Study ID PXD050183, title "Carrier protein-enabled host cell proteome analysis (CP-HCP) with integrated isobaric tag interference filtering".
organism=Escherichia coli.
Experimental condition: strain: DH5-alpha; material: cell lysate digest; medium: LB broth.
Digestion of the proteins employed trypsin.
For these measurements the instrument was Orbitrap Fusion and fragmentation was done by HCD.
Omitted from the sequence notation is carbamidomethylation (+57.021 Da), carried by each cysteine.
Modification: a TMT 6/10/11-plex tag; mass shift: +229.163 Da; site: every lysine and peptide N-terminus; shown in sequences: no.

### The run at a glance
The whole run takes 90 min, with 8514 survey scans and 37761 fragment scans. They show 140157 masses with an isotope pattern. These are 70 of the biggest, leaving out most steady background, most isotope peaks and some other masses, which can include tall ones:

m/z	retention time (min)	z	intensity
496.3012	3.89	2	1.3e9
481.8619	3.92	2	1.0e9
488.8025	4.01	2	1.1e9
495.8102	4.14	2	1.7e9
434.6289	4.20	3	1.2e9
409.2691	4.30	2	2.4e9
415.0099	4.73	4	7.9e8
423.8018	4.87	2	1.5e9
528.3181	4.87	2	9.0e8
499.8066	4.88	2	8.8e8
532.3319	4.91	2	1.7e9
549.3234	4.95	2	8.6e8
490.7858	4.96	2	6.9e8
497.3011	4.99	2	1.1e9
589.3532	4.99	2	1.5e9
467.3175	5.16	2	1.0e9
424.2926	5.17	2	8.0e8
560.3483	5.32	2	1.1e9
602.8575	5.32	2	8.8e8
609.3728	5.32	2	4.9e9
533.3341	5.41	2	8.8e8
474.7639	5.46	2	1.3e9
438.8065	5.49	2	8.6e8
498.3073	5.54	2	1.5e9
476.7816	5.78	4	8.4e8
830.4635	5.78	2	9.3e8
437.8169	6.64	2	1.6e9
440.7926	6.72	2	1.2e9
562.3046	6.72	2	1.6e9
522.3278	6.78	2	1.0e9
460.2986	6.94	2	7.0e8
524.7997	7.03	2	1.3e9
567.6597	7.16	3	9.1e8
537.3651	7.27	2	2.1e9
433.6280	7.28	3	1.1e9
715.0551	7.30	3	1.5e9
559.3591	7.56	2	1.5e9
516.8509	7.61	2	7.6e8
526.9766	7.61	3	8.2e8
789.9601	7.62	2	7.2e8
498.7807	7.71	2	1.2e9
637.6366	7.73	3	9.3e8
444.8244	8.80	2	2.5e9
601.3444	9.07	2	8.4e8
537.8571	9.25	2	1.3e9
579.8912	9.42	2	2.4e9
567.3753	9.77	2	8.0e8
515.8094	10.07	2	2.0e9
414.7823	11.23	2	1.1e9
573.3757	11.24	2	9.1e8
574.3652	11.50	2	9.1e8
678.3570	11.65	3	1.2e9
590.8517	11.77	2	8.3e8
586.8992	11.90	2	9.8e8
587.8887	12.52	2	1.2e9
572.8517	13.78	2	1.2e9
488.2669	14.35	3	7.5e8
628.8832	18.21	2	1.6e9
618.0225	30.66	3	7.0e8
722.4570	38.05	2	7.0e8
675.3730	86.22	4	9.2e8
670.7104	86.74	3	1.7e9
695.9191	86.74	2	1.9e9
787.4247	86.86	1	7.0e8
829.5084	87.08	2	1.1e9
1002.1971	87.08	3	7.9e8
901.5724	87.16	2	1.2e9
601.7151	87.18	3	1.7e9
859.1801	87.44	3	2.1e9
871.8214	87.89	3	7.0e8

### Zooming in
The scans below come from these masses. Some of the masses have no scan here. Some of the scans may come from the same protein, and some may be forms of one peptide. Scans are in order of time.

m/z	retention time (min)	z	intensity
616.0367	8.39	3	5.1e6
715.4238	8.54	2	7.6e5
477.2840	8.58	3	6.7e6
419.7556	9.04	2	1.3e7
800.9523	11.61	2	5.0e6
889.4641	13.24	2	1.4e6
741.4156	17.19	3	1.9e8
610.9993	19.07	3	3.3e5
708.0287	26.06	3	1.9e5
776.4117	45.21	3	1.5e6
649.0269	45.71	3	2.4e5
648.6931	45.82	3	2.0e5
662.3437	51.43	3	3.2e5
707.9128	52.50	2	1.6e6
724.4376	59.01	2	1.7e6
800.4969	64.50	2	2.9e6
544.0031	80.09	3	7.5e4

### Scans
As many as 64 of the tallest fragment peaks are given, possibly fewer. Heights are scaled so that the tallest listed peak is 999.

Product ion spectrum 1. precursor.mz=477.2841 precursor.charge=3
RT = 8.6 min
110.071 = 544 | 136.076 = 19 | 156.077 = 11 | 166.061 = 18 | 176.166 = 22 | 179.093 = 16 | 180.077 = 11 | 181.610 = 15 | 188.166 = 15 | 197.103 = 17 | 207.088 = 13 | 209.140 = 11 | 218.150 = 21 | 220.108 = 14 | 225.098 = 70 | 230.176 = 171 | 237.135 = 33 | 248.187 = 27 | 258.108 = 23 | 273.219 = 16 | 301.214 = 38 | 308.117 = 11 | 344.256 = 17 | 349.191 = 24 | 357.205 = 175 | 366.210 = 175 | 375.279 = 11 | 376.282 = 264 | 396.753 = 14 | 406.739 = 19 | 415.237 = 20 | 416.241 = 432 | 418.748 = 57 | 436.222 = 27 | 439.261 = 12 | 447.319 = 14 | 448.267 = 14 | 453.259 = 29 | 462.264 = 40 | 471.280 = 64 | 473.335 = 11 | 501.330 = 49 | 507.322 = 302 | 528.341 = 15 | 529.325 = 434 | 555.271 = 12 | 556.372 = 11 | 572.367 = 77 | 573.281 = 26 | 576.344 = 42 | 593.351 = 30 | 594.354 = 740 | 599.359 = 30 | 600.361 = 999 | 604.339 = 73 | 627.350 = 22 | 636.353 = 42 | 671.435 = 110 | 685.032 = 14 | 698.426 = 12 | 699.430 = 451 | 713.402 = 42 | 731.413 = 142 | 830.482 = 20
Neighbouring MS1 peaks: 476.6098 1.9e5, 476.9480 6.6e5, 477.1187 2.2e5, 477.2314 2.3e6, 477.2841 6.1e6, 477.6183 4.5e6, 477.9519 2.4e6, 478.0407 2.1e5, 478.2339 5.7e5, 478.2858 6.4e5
Fragment assignments: y1 +K (376.282) | y2 +M (507.322) | y3 +S (594.354) | y4 +H (731.413) | y4(2+) (366.210) | y5 +V (830.482) | b1 +A (301.214) | b2 +D (416.241) | b3 +I (529.325) | b4 +A (600.361) | b5 +V (699.430) | b6(2+) +H (418.748) | b7(2+) +S (462.264) | y3-H2O (576.344) | y4-H2O (713.402) | y4-H2O(2+) (357.205) | y5-H2O(2+) (406.739) | b7-H2O(2+) (453.259) | a1 (273.219) | a3 (501.330) | a4 (572.367) | a5 (671.435) | p-H2O(3+) (471.280) | internal HS-CO (197.103) | internal HS-H2O (207.088) | internal VH-CO (209.140) | internal HS (225.098) | internal VH (237.135) | imm H (110.071)
Putative peptide: ADIAVHSMK
Reliability: almost certain
Next best: none in contention
Protein: Porphobilinogen deaminase (hemC, Q8XAP3)

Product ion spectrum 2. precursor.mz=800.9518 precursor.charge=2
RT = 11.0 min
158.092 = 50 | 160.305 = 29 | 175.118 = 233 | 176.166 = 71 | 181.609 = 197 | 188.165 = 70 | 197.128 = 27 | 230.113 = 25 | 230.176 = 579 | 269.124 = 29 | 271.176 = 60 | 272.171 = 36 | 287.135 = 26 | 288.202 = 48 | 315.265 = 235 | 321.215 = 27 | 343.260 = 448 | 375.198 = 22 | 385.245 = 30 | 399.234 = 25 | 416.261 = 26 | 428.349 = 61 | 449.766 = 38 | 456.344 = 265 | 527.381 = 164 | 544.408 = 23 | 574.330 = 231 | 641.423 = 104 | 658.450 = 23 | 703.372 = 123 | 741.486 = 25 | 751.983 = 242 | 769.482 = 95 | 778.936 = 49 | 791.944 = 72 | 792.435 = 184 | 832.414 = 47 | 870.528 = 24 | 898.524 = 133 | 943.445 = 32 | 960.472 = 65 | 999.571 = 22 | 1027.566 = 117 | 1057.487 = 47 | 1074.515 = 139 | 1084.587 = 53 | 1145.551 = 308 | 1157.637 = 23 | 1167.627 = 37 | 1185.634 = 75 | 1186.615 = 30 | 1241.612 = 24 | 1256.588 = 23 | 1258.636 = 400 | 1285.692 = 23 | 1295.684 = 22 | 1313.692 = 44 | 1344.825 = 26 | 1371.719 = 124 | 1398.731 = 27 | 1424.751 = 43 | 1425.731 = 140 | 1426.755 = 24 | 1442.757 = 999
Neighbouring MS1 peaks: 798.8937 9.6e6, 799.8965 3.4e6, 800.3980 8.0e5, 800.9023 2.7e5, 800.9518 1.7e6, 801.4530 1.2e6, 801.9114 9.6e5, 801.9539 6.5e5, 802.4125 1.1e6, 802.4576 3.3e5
Fragment assignments: y1 +R (175.118) | y2 +I (288.202) | y3 +Q (416.261) | y5 +GT (574.330) | y6 +E (703.372) | y7 +E (832.414) | y8 +Q (960.472) | y9 +N (1074.515) | y10 +A (1145.551) | y11 +L (1258.636) | b1 +L (343.260) | b2 +L (456.344) | b3 +A (527.381) | b4 +N (641.423) | b5 +Q (769.482) | b6 +E (898.524) | b7 +E (1027.566) | b8 +G (1084.587) | b9 +T (1185.634) | b10 +Q (1313.692) | b11 +I (1426.755) | y1-NH3 (158.092) | y2-NH3 (271.176) | y3-NH3 (399.234) | y8-NH3 (943.445) | y9-NH3 (1057.487) | y11-NH3 (1241.612) | b9-H2O (1167.627) | b10-H2O (1295.684) | a1 (315.265) | a2 (428.349) | a5 (741.486) | a6 (870.528) | a7 (999.571) | a9 (1157.637) | a10 (1285.692) | p-H2O(2+) (791.944) | p-NH3(2+) (792.435) | internal TQ (230.113) | internal GTQ-H2O (269.124) | internal GTQ (287.135)
Putative peptide: LLANQEEGTQIR
Reliability: almost certain
Next best: none in contention
Protein: Fe/S biogenesis protein NfuA (nfuA, P63022)

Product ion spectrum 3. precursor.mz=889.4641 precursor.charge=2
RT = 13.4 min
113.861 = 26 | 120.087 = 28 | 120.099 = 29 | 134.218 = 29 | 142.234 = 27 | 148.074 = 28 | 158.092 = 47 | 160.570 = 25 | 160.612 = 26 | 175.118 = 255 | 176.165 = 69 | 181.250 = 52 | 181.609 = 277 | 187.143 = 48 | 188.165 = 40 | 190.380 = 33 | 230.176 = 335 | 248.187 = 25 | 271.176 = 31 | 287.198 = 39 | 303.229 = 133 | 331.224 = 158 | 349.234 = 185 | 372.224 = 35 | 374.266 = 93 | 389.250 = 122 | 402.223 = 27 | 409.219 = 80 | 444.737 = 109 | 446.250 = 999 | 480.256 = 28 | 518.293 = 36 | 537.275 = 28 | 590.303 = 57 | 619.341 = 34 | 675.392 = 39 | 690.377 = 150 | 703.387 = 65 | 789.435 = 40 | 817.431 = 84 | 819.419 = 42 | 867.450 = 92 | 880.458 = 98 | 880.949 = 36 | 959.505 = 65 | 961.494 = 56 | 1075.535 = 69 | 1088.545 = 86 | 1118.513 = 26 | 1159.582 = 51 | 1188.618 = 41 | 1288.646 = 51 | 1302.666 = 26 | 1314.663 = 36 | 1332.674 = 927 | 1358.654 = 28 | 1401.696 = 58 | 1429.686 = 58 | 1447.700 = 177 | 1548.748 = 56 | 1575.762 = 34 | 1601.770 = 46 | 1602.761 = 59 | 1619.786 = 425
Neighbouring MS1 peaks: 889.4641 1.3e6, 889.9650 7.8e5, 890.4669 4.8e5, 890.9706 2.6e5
Fragment assignments: y1 +R (175.118) | y3 +TL (389.250) | y4 +E (518.293) | y5 +T (619.341) | y6 +A (690.377) | y7 +E (819.419) | y9 +AA (961.494) | y10 +N (1075.535) | y11 +L (1188.618) | y13 +GS (1332.674) | y14 +N[+0.9840] (1447.700) | b1 +T (331.224) | b2 +N[+0.9840] (446.250) | b4 +GS (590.303) | b5 +L (703.387) | b6 +N (817.431) | b8 +AA (959.505) | b9 +E (1088.545) | b10 +A (1159.582) | y1-NH3 (158.092) | y2-NH3 (271.176) | y3-NH3 (372.224) | y13-H2O (1314.663) | y14-H2O (1429.686) | a1 (303.229) | a5 (675.392) | a6 (789.435) | p-H2O(2+) (880.458) | p-NH3(2+) (880.949)
Putative peptide: TN[+0.9840]GSLNAAEATETLR
Reliability: almost certain
Next best: none in contention
Protein: Penicillin-binding protein activator LpoB (lpoB, P0AB39)

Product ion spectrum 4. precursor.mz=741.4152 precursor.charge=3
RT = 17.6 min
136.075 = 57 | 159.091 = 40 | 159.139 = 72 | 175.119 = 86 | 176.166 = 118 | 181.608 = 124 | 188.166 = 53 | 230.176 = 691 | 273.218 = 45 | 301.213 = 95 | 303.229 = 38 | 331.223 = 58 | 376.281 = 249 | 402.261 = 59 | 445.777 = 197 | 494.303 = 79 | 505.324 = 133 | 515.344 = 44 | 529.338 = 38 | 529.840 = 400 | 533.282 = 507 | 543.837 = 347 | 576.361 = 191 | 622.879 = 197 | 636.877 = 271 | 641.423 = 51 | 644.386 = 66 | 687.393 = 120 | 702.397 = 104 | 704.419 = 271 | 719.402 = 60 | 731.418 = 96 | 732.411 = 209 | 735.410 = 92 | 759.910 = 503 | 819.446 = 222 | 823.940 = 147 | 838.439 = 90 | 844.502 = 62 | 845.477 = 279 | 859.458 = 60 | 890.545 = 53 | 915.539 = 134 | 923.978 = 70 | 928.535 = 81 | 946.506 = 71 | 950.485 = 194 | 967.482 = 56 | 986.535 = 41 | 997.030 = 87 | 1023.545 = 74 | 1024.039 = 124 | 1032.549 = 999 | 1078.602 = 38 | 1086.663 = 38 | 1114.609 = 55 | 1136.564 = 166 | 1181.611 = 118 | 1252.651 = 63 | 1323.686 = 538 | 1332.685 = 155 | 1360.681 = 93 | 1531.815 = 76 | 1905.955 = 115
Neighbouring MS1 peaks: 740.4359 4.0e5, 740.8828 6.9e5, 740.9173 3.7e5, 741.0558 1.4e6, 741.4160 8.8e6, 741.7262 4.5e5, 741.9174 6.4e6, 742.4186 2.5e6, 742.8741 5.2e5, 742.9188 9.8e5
Fragment assignments: y1 +K (376.281) | y2 +E (505.324) | y3 +A (576.361) | y4 +Q (704.419) | y5 +D (819.446) | y6 +M (950.485) | y7 +W (1136.564) | y9 +PV (1332.685) | y10(2+) +K (845.477) | y12(2+) +SD (946.506) | b1 +T (331.223) | b3 +SD (533.282) | b4 +K (890.545) | b4(2+) (445.777) | b5(2+) +P (494.303) | b6 +V (1086.663) | b6(2+) (543.837) | b7(2+) +W (636.877) | b8(2+) +M (702.397) | b9(2+) +D (759.910) | b10(2+) +Q (823.940) | b11(2+) +A (859.458) | b12(2+) +E (923.978) | y4-NH3 (687.393) | a1 (303.229) | p-H2O(3+) (735.410) | imm W (159.091)
Putative peptide: TSDKPVWMDQAEK
Reliability: almost certain
Next best: none in contention
Protein: Uncharacterized protein YbfA (ybfA, P0AAU3)

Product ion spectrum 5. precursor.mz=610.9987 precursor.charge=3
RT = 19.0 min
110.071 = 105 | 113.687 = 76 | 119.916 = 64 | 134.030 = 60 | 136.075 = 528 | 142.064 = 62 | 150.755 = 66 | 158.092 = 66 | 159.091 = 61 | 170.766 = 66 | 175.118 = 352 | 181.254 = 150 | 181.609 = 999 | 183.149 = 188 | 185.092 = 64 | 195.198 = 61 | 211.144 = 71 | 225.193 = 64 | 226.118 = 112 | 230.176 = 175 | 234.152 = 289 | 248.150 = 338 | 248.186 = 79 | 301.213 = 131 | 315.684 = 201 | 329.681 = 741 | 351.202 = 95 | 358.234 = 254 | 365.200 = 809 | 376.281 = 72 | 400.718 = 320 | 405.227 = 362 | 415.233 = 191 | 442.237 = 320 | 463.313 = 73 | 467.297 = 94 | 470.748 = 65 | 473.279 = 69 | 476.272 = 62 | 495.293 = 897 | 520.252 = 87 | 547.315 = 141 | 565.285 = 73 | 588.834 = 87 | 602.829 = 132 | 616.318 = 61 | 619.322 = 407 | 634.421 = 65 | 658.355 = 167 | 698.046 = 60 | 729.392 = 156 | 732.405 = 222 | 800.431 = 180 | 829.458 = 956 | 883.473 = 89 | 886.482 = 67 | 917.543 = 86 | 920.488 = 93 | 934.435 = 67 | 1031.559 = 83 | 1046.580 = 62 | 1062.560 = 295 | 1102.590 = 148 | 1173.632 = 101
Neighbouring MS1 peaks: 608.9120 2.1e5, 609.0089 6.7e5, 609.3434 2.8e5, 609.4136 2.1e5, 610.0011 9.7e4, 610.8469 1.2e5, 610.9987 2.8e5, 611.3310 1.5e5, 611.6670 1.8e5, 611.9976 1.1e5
Fragment assignments: y1 +R (175.118) | y3 +MV (405.227) | y4 +D (520.252) | y5 +V (619.322) | y6 +I (732.405) | y7 +P (829.458) | y7(2+) (415.233) | y9 +TT (1031.559) | y10 +A (1102.590) | y11 +A (1173.632) | b1 +Q (358.234) | b2 +H (495.293) | b2(2+) (248.150) | b3 +Y (658.355) | b3(2+) (329.681) | b4 +A (729.392) | b4(2+) (365.200) | b5 +A (800.431) | b5(2+) (400.718) | y1-NH3 (158.092) | b6-H2O (883.473) | b6-H2O(2+) (442.237) | a2 (467.297) | internal PI-CO (183.149) | internal PI (211.144) | imm H (110.071) | imm Y (136.075)
Putative peptide: QHYAATTPIVDMVR
Reliability: almost certain
Next best: none in contention
Protein: Sulfite reductase [NADPH] flavoprotein alpha-component (cysJ, Q8X7U1)

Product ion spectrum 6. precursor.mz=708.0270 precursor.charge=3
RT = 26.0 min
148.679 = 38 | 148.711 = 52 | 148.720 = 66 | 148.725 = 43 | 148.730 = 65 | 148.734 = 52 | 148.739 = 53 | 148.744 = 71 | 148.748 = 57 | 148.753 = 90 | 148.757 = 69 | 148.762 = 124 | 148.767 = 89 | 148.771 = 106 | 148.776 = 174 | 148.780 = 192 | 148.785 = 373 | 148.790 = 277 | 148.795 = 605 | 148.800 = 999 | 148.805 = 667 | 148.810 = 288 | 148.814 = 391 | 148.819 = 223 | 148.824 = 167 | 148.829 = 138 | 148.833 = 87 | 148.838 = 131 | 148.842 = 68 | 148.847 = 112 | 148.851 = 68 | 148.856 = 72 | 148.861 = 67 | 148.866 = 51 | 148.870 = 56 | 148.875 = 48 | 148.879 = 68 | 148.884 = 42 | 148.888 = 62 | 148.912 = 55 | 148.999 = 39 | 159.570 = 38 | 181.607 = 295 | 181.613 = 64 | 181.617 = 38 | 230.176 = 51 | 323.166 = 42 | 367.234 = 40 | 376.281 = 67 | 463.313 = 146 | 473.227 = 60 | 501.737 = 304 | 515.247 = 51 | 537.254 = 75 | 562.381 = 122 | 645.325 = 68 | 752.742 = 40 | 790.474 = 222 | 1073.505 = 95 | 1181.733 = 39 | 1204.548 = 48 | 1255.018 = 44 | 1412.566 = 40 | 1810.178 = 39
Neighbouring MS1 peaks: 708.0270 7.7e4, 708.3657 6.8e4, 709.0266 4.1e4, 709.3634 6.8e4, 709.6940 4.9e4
Fragment assignments: y1 +K (376.281) | y2 +S (463.313) | y3 +V (562.381) | y5 +PM (790.474) | b1 +H (367.234) | b3 +YD (645.325) | b3(2+) (323.166) | b5(2+) +WN (473.227) | b6(2+) +G (501.737) | b7 +A (1073.505) | b7(2+) (537.254) | b8 +M (1204.548)
Putative peptide: HYDWNGAMQPMVSK
Reliability: almost certain
Next best: none in contention
Protein: Penicillin-binding protein activator LpoB (lpoB, P0AB39)

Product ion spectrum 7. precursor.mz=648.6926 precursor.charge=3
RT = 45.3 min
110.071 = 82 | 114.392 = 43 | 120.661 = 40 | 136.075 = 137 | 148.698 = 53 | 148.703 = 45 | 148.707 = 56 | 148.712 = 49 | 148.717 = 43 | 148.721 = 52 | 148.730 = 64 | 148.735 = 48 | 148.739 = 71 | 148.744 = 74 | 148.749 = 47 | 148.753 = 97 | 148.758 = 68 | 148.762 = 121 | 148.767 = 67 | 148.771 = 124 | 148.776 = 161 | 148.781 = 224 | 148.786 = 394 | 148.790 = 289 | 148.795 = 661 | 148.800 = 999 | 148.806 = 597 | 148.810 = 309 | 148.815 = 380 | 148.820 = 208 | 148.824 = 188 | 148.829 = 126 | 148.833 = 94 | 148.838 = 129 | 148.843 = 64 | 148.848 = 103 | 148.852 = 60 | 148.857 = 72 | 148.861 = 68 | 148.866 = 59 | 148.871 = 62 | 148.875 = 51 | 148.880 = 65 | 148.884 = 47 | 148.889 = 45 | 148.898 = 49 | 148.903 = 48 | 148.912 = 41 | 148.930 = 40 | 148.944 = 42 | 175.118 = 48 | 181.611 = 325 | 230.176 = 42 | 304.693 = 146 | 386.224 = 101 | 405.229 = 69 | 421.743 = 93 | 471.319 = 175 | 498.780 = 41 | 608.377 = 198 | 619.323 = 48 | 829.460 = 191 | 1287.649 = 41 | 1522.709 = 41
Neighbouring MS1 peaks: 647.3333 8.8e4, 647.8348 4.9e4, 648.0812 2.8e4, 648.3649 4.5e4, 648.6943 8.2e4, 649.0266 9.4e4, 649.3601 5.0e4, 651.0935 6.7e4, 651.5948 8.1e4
Against scan 5, this peptide measures about 113.08 Da heavier. The peaks in common include that scan's y1, y3, y5 and y7. Moved by the same mass, divided by the ion's charge: scan 5's b1 to 471.319 (b2 here), b2 to 608.377 (b3 here), b2(2+) to 304.693 (b3(2+) here), b3(2+) to 386.224 (b4(2+) here), b4(2+) to 421.743 (b5(2+) here).
Fragment assignments: y1 +R (175.118) | y3 +MV (405.229) | y5 +VD (619.323) | y7 +PI (829.460) | b2 +LQ (471.319) | b3 +H (608.377) | b3(2+) (304.693) | b4(2+) +Y (386.224) | b5(2+) +A (421.743) | b7-H2O(2+) (498.780) | imm H (110.071) | imm Y (136.075)
Putative peptide: LQHYAATTPIVDMVR
Reliability: almost certain
Next best: none in contention
Protein: Sulfite reductase [NADPH] flavoprotein alpha-component (cysJ, Q8X7U1)

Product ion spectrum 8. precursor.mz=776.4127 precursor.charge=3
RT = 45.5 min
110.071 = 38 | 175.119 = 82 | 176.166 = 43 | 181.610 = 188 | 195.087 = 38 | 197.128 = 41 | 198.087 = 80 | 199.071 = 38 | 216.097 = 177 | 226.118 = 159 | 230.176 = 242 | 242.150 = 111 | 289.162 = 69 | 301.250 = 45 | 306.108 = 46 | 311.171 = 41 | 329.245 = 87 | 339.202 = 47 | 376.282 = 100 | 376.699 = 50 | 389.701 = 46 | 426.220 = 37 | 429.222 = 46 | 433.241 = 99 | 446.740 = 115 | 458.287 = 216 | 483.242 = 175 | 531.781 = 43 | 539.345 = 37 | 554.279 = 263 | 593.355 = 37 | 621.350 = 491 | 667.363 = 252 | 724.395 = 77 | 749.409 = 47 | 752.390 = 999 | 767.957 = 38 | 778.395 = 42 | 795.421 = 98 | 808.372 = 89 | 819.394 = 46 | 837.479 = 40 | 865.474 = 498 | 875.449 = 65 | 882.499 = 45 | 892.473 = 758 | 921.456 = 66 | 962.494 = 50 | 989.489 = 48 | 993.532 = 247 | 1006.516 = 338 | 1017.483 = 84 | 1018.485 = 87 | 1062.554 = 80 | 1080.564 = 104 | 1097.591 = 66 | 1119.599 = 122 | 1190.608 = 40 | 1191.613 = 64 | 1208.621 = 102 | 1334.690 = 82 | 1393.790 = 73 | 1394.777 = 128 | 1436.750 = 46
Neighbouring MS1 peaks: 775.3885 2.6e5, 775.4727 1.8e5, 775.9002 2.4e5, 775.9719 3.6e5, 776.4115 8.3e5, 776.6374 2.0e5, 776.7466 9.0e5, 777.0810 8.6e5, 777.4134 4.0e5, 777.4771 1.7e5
Fragment assignments: y1 +R (175.119) | y3 +GG (289.162) | y4 +H (426.220) | y5 +G (483.242) | y6 +A (554.279) | y7 +L (667.363) | y8 +Q (795.421) | y9 +P (892.473) | y9(2+) (446.740) | y10 +N (1006.516) | y11 +I (1119.599) | y13 +SQ (1334.690) | b3 +VEY (621.350) | b4 +M (752.390) | b5 +L (865.474) | b6 +Q (993.532) | b7 +S (1080.564) | b8 +Q (1208.621) | y8-NH3 (778.395) | y8-NH3(2+) (389.701) | y9-NH3 (875.449) | y10-NH3 (989.489) | b7-H2O (1062.554) | b8-H2O (1190.608) | a3 (593.355) | a5 (837.479) | internal GH (195.087) | internal QS-H2O (198.087) | internal QS (216.097) | internal PQ (226.118) | internal LQ (242.150) | internal PQL (339.202) | imm H (110.071)
Putative peptide: VEYMLQSQINPQLAGHGGR
Reliability: almost certain
Next best: none in contention
Protein: Fe/S biogenesis protein NfuA (nfuA, P63022)

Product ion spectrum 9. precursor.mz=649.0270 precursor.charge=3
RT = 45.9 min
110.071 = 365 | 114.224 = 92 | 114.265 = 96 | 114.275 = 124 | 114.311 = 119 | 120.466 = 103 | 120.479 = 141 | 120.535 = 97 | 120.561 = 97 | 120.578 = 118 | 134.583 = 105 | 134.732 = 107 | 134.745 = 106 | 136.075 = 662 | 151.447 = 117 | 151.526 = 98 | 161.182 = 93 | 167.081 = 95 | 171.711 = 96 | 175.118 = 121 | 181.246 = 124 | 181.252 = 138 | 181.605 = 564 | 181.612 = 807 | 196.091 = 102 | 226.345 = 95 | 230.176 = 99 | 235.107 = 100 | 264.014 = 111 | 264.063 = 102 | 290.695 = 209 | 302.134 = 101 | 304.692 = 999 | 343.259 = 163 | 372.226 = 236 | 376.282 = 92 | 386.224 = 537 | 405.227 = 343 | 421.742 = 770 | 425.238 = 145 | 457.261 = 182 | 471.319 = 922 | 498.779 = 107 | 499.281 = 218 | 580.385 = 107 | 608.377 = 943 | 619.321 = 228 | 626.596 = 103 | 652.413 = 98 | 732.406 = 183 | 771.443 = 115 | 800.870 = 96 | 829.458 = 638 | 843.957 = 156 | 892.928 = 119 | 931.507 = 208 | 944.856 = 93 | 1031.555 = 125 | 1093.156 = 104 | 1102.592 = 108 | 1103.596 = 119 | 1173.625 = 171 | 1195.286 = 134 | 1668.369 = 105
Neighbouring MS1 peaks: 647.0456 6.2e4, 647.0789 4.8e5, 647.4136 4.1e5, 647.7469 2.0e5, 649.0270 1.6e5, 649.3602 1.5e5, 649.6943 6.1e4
Fragment assignments: y1 +R (175.118) | y3 +MV (405.227) | y5 +VD (619.321) | y6 +I (732.406) | y7 +P (829.458) | y9 +TT (1031.555) | y10 +A (1102.592) | y11 +A (1173.625) | b1 +L (343.259) | b2 +Q (471.319) | b3 +H (608.377) | b3(2+) (304.692) | b4 +Y (771.443) | b4(2+) (386.224) | b5(2+) +A (421.742) | b6(2+) +A (457.261) | b7-H2O(2+) (498.779) | a3 (580.385) | internal YA (235.107) | internal PIVD (425.238) | imm H (110.071) | imm Y (136.075) | b7-H2O(2+) 13C (499.281) | y10 13C (1103.596)
Putative peptide: LQHYAATTPIVDMVR selected as M+1
Reliability: almost certain
Next best: none in contention
Protein: Sulfite reductase [NADPH] flavoprotein alpha-component (cysJ, Q8X7U1)

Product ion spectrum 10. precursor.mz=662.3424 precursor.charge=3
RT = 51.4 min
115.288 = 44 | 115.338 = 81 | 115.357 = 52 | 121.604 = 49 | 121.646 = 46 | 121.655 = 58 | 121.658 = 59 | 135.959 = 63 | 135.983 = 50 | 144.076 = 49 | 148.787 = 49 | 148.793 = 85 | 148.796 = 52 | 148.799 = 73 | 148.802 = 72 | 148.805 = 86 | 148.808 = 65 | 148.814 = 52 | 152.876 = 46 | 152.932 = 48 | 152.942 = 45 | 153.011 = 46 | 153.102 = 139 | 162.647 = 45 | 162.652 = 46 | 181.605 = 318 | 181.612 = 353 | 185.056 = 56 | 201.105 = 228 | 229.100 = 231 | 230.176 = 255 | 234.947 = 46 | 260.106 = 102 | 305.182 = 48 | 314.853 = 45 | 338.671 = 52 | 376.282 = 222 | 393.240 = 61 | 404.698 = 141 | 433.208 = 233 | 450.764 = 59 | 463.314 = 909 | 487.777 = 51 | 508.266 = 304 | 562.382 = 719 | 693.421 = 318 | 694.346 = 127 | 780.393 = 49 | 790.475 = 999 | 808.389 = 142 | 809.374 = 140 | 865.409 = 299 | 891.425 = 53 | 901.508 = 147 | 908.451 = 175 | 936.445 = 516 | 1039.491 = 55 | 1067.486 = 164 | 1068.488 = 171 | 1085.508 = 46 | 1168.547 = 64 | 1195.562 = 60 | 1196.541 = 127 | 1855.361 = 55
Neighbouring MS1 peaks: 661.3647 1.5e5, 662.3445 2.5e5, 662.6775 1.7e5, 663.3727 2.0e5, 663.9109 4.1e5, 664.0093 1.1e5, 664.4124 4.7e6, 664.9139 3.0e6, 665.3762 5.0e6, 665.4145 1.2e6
Compared with scan 6, the neutral mass is about 137.05 Da lighter. The peaks in common include that scan's y1, y2, y3 and y5. Moved by the same mass: scan 6's b3 to 508.266 (b2 here), b7 to 936.445 (b6 here), b8 to 1067.486 (b7 here).
Fragment assignments: y1 +K (376.282) | y2 +S (463.314) | y3 +V (562.382) | y4 +M (693.421) | y5 +P (790.475) | b1 +Y (393.240) | b2 +D (508.266) | b3 +W (694.346) | b4 +N (808.389) | b5 +G (865.409) | b6 +A (936.445) | b7 +M (1067.486) | b8 +Q (1195.562) | y6-NH3 (901.508) | y6-H2O(2+) (450.764) | a4 (780.393) | a6 (908.451) | a7 (1039.491) | b7 13C (1068.488)
Putative peptide: YDWNGAMQPMVSK
Reliability: almost certain
Next best: none in contention
Protein: Penicillin-binding protein activator LpoB (lpoB, P0AB39)

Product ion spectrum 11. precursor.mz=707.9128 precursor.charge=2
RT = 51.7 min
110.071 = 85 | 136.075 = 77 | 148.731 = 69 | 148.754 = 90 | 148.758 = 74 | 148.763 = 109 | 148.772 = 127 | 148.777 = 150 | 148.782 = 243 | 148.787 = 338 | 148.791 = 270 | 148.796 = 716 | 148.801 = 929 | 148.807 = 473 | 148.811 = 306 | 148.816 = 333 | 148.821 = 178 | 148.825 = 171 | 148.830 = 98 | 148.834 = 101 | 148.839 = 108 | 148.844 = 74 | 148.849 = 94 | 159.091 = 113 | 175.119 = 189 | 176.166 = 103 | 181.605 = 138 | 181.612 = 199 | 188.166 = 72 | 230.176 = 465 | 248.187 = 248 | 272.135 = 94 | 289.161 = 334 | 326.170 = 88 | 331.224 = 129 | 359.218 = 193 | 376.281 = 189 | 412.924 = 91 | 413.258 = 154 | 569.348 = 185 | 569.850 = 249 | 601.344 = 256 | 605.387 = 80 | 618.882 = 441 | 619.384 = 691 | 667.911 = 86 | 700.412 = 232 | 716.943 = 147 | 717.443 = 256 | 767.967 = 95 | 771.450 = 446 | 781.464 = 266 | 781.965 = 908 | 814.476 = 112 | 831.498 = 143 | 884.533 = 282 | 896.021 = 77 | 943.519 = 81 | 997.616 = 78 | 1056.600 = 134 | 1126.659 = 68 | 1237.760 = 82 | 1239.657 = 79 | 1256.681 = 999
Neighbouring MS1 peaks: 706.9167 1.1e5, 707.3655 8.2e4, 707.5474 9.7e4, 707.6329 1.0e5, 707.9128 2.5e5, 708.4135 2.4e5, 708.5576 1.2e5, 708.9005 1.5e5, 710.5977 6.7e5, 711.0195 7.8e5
Fragment assignments: y1 +R (175.119) | y2 +N (289.161) | y7 (814.476) | y8 +E (943.519) | y9 +L (1056.600) | b1 +E (359.218) | b3 +LE (601.344) | b4 +V (700.412) | b5 +A (771.450) | b6 +L (884.533) | b7 +L (997.616) | b8 +E (1126.659) | y2-NH3 (272.135) | a1 (331.224)
Putative peptide: ELEVALLENR
Reliability: almost certain
Next best: none in contention
Protein: Porphobilinogen deaminase (hemC, Q8XAP3)

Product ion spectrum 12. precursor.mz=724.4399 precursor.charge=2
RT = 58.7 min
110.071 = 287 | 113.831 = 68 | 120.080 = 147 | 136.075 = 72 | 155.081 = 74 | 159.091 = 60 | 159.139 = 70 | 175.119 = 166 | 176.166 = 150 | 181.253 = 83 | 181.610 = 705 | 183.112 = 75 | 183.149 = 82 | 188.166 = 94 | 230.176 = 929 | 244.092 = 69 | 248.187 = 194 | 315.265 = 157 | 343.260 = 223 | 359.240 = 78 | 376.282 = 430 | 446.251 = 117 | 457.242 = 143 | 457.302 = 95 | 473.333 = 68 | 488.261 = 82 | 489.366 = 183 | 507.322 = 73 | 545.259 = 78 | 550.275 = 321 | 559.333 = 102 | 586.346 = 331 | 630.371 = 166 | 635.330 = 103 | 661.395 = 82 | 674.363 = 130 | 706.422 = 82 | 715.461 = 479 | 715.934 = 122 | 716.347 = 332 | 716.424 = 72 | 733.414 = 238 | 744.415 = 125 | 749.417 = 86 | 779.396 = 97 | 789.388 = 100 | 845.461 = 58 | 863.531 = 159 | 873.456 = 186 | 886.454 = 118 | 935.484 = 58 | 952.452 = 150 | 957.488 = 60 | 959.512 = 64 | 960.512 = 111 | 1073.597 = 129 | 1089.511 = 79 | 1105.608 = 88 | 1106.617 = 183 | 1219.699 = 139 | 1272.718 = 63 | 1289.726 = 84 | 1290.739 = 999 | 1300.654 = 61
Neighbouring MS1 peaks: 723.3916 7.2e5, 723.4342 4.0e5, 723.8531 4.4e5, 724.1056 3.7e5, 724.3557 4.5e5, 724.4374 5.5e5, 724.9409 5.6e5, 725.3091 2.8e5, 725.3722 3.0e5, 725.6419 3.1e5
Fragment assignments: y1 +K (376.282) | y2 +L (489.366) | y4 +PE (715.461) | y7 +NEF (1105.608) | b1 +L (343.260) | b2 +N (457.302) | b3 +E (586.346) | b4 +F (733.414) | b6 +PE (959.512) | a1 (315.265) | p-NH3(2+) (715.934) | imm F (120.080)
Putative peptide: LNEFPELK
Reliability: almost certain
Next best: none in contention
Protein: Fe/S biogenesis protein NfuA (nfuA, P63022)

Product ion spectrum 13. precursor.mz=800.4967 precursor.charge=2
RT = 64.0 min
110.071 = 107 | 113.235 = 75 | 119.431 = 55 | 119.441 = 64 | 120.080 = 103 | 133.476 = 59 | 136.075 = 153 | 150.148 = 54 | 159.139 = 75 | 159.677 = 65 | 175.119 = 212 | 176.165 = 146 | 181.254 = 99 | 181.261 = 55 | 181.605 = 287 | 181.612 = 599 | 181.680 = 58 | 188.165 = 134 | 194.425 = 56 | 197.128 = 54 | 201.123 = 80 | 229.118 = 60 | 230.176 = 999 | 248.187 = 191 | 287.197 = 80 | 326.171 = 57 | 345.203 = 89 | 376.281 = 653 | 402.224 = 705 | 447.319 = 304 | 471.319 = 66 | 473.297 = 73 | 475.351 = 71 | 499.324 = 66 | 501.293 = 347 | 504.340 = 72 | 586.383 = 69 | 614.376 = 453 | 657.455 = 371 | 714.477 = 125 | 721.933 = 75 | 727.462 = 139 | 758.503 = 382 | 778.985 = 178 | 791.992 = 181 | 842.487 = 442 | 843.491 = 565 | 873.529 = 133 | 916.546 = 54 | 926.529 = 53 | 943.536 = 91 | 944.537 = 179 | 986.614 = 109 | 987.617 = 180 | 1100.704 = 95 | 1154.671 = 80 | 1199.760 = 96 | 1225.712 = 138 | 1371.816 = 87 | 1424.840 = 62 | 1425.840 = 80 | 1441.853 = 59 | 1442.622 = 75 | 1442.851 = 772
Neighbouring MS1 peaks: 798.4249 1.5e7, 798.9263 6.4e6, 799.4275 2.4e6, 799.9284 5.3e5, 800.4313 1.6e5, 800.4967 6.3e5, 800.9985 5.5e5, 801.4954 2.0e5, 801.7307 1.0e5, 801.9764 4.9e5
Fragment assignments: y1 +K (376.281) | y2 +A (447.319) | y4 +PL (657.455) | y5 +T (758.503) | y6 +D (873.529) | y7 +L (986.614) | b1 +G (287.197) | b2 +D (402.224) | b3 +V (501.293) | b4 +I (614.376) | b5 +L (727.462) | b6 +D (842.487) | b7 +T (943.536) | a3 (473.297) | a4 (586.383) | p-NH3(2+) (791.992)
Putative peptide: GDVILDTPLAK
Reliability: almost certain
Next best: none in contention
Protein: Porphobilinogen deaminase (hemC, Q8XAP3)

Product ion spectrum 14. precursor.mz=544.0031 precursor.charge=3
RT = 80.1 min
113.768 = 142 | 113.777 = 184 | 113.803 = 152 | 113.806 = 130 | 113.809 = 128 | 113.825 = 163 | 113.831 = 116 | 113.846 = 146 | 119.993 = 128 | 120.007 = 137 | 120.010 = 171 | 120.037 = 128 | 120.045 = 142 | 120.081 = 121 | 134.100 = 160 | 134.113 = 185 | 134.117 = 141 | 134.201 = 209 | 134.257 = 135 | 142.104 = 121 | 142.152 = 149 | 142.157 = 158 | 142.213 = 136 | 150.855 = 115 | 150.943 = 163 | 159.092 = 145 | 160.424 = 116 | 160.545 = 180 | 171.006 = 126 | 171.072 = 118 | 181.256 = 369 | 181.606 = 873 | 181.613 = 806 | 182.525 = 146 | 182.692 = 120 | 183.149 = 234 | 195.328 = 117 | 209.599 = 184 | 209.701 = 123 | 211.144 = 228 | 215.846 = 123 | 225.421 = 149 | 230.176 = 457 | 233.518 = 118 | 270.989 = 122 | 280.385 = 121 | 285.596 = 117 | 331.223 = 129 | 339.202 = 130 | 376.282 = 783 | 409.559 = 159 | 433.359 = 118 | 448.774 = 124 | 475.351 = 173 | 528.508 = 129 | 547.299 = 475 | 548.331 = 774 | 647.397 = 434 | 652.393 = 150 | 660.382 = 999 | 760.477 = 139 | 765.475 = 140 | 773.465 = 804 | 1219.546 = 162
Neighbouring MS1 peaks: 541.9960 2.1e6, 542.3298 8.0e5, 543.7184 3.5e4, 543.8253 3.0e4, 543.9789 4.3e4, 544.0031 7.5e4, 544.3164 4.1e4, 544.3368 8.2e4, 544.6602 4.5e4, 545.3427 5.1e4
Fragment assignments: y1 +K (376.282) | y3 +GD (548.331) | y4 +V (647.397) | y5 +L (760.477) | b3 +SET (547.299) | b4 +L (660.382) | b5 +L (773.465)
Putative peptide: SETLLPLVGDK
Reliability: almost certain
Next best: none in contention
Protein: Sulfite reductase [NADPH] flavoprotein alpha-component (cysJ, Q8X7U1)

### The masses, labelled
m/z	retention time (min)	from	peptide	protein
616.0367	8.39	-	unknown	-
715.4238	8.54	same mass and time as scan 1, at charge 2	ADIAVHSMK	hemC
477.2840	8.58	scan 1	ADIAVHSMK	hemC
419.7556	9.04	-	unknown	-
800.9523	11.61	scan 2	LLANQEEGTQIR	nfuA
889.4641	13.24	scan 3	TN[+0.9840]GSLNAAEATETLR	lpoB
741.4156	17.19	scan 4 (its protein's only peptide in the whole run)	TSDKPVWMDQAEK	ybfA (rests on one peptide)
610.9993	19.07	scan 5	QHYAATTPIVDMVR	cysJ
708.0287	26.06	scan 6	HYDWNGAMQPMVSK	lpoB
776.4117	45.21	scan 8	VEYMLQSQINPQLAGHGGR	nfuA
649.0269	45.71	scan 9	LQHYAATTPIVDMVR selected as M+1	cysJ
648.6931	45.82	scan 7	LQHYAATTPIVDMVR	cysJ
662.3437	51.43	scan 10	YDWNGAMQPMVSK	lpoB
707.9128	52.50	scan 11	ELEVALLENR	hemC
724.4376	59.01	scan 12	LNEFPELK	nfuA
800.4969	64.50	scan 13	GDVILDTPLAK	hemC
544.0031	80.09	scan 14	SETLLPLVGDK	cysJ

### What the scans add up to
- Scans 1, 11 and 13: 3 peptides of Porphobilinogen deaminase (hemC, Q8XAP3). These scans cover residues 45-55 and 65-83 of its 313 residues.
- Scans 2, 8 and 12: 3 peptides of Fe/S biogenesis protein NfuA (nfuA, P63022). These scans cover residues 15-26, 111-129 and 168-175 of its 191 residues.
- Scans 3, 6 and 10: 3 peptides of Penicillin-binding protein activator LpoB (lpoB, P0AB39). These scans cover residues 77-90 and 112-126 of its 213 residues.
- Scans 5, 7, 9 and 14: 3 peptides of Sulfite reductase [NADPH] flavoprotein alpha-component (cysJ, Q8X7U1). These scans cover residues 338-348 and 351-365 of its 599 residues.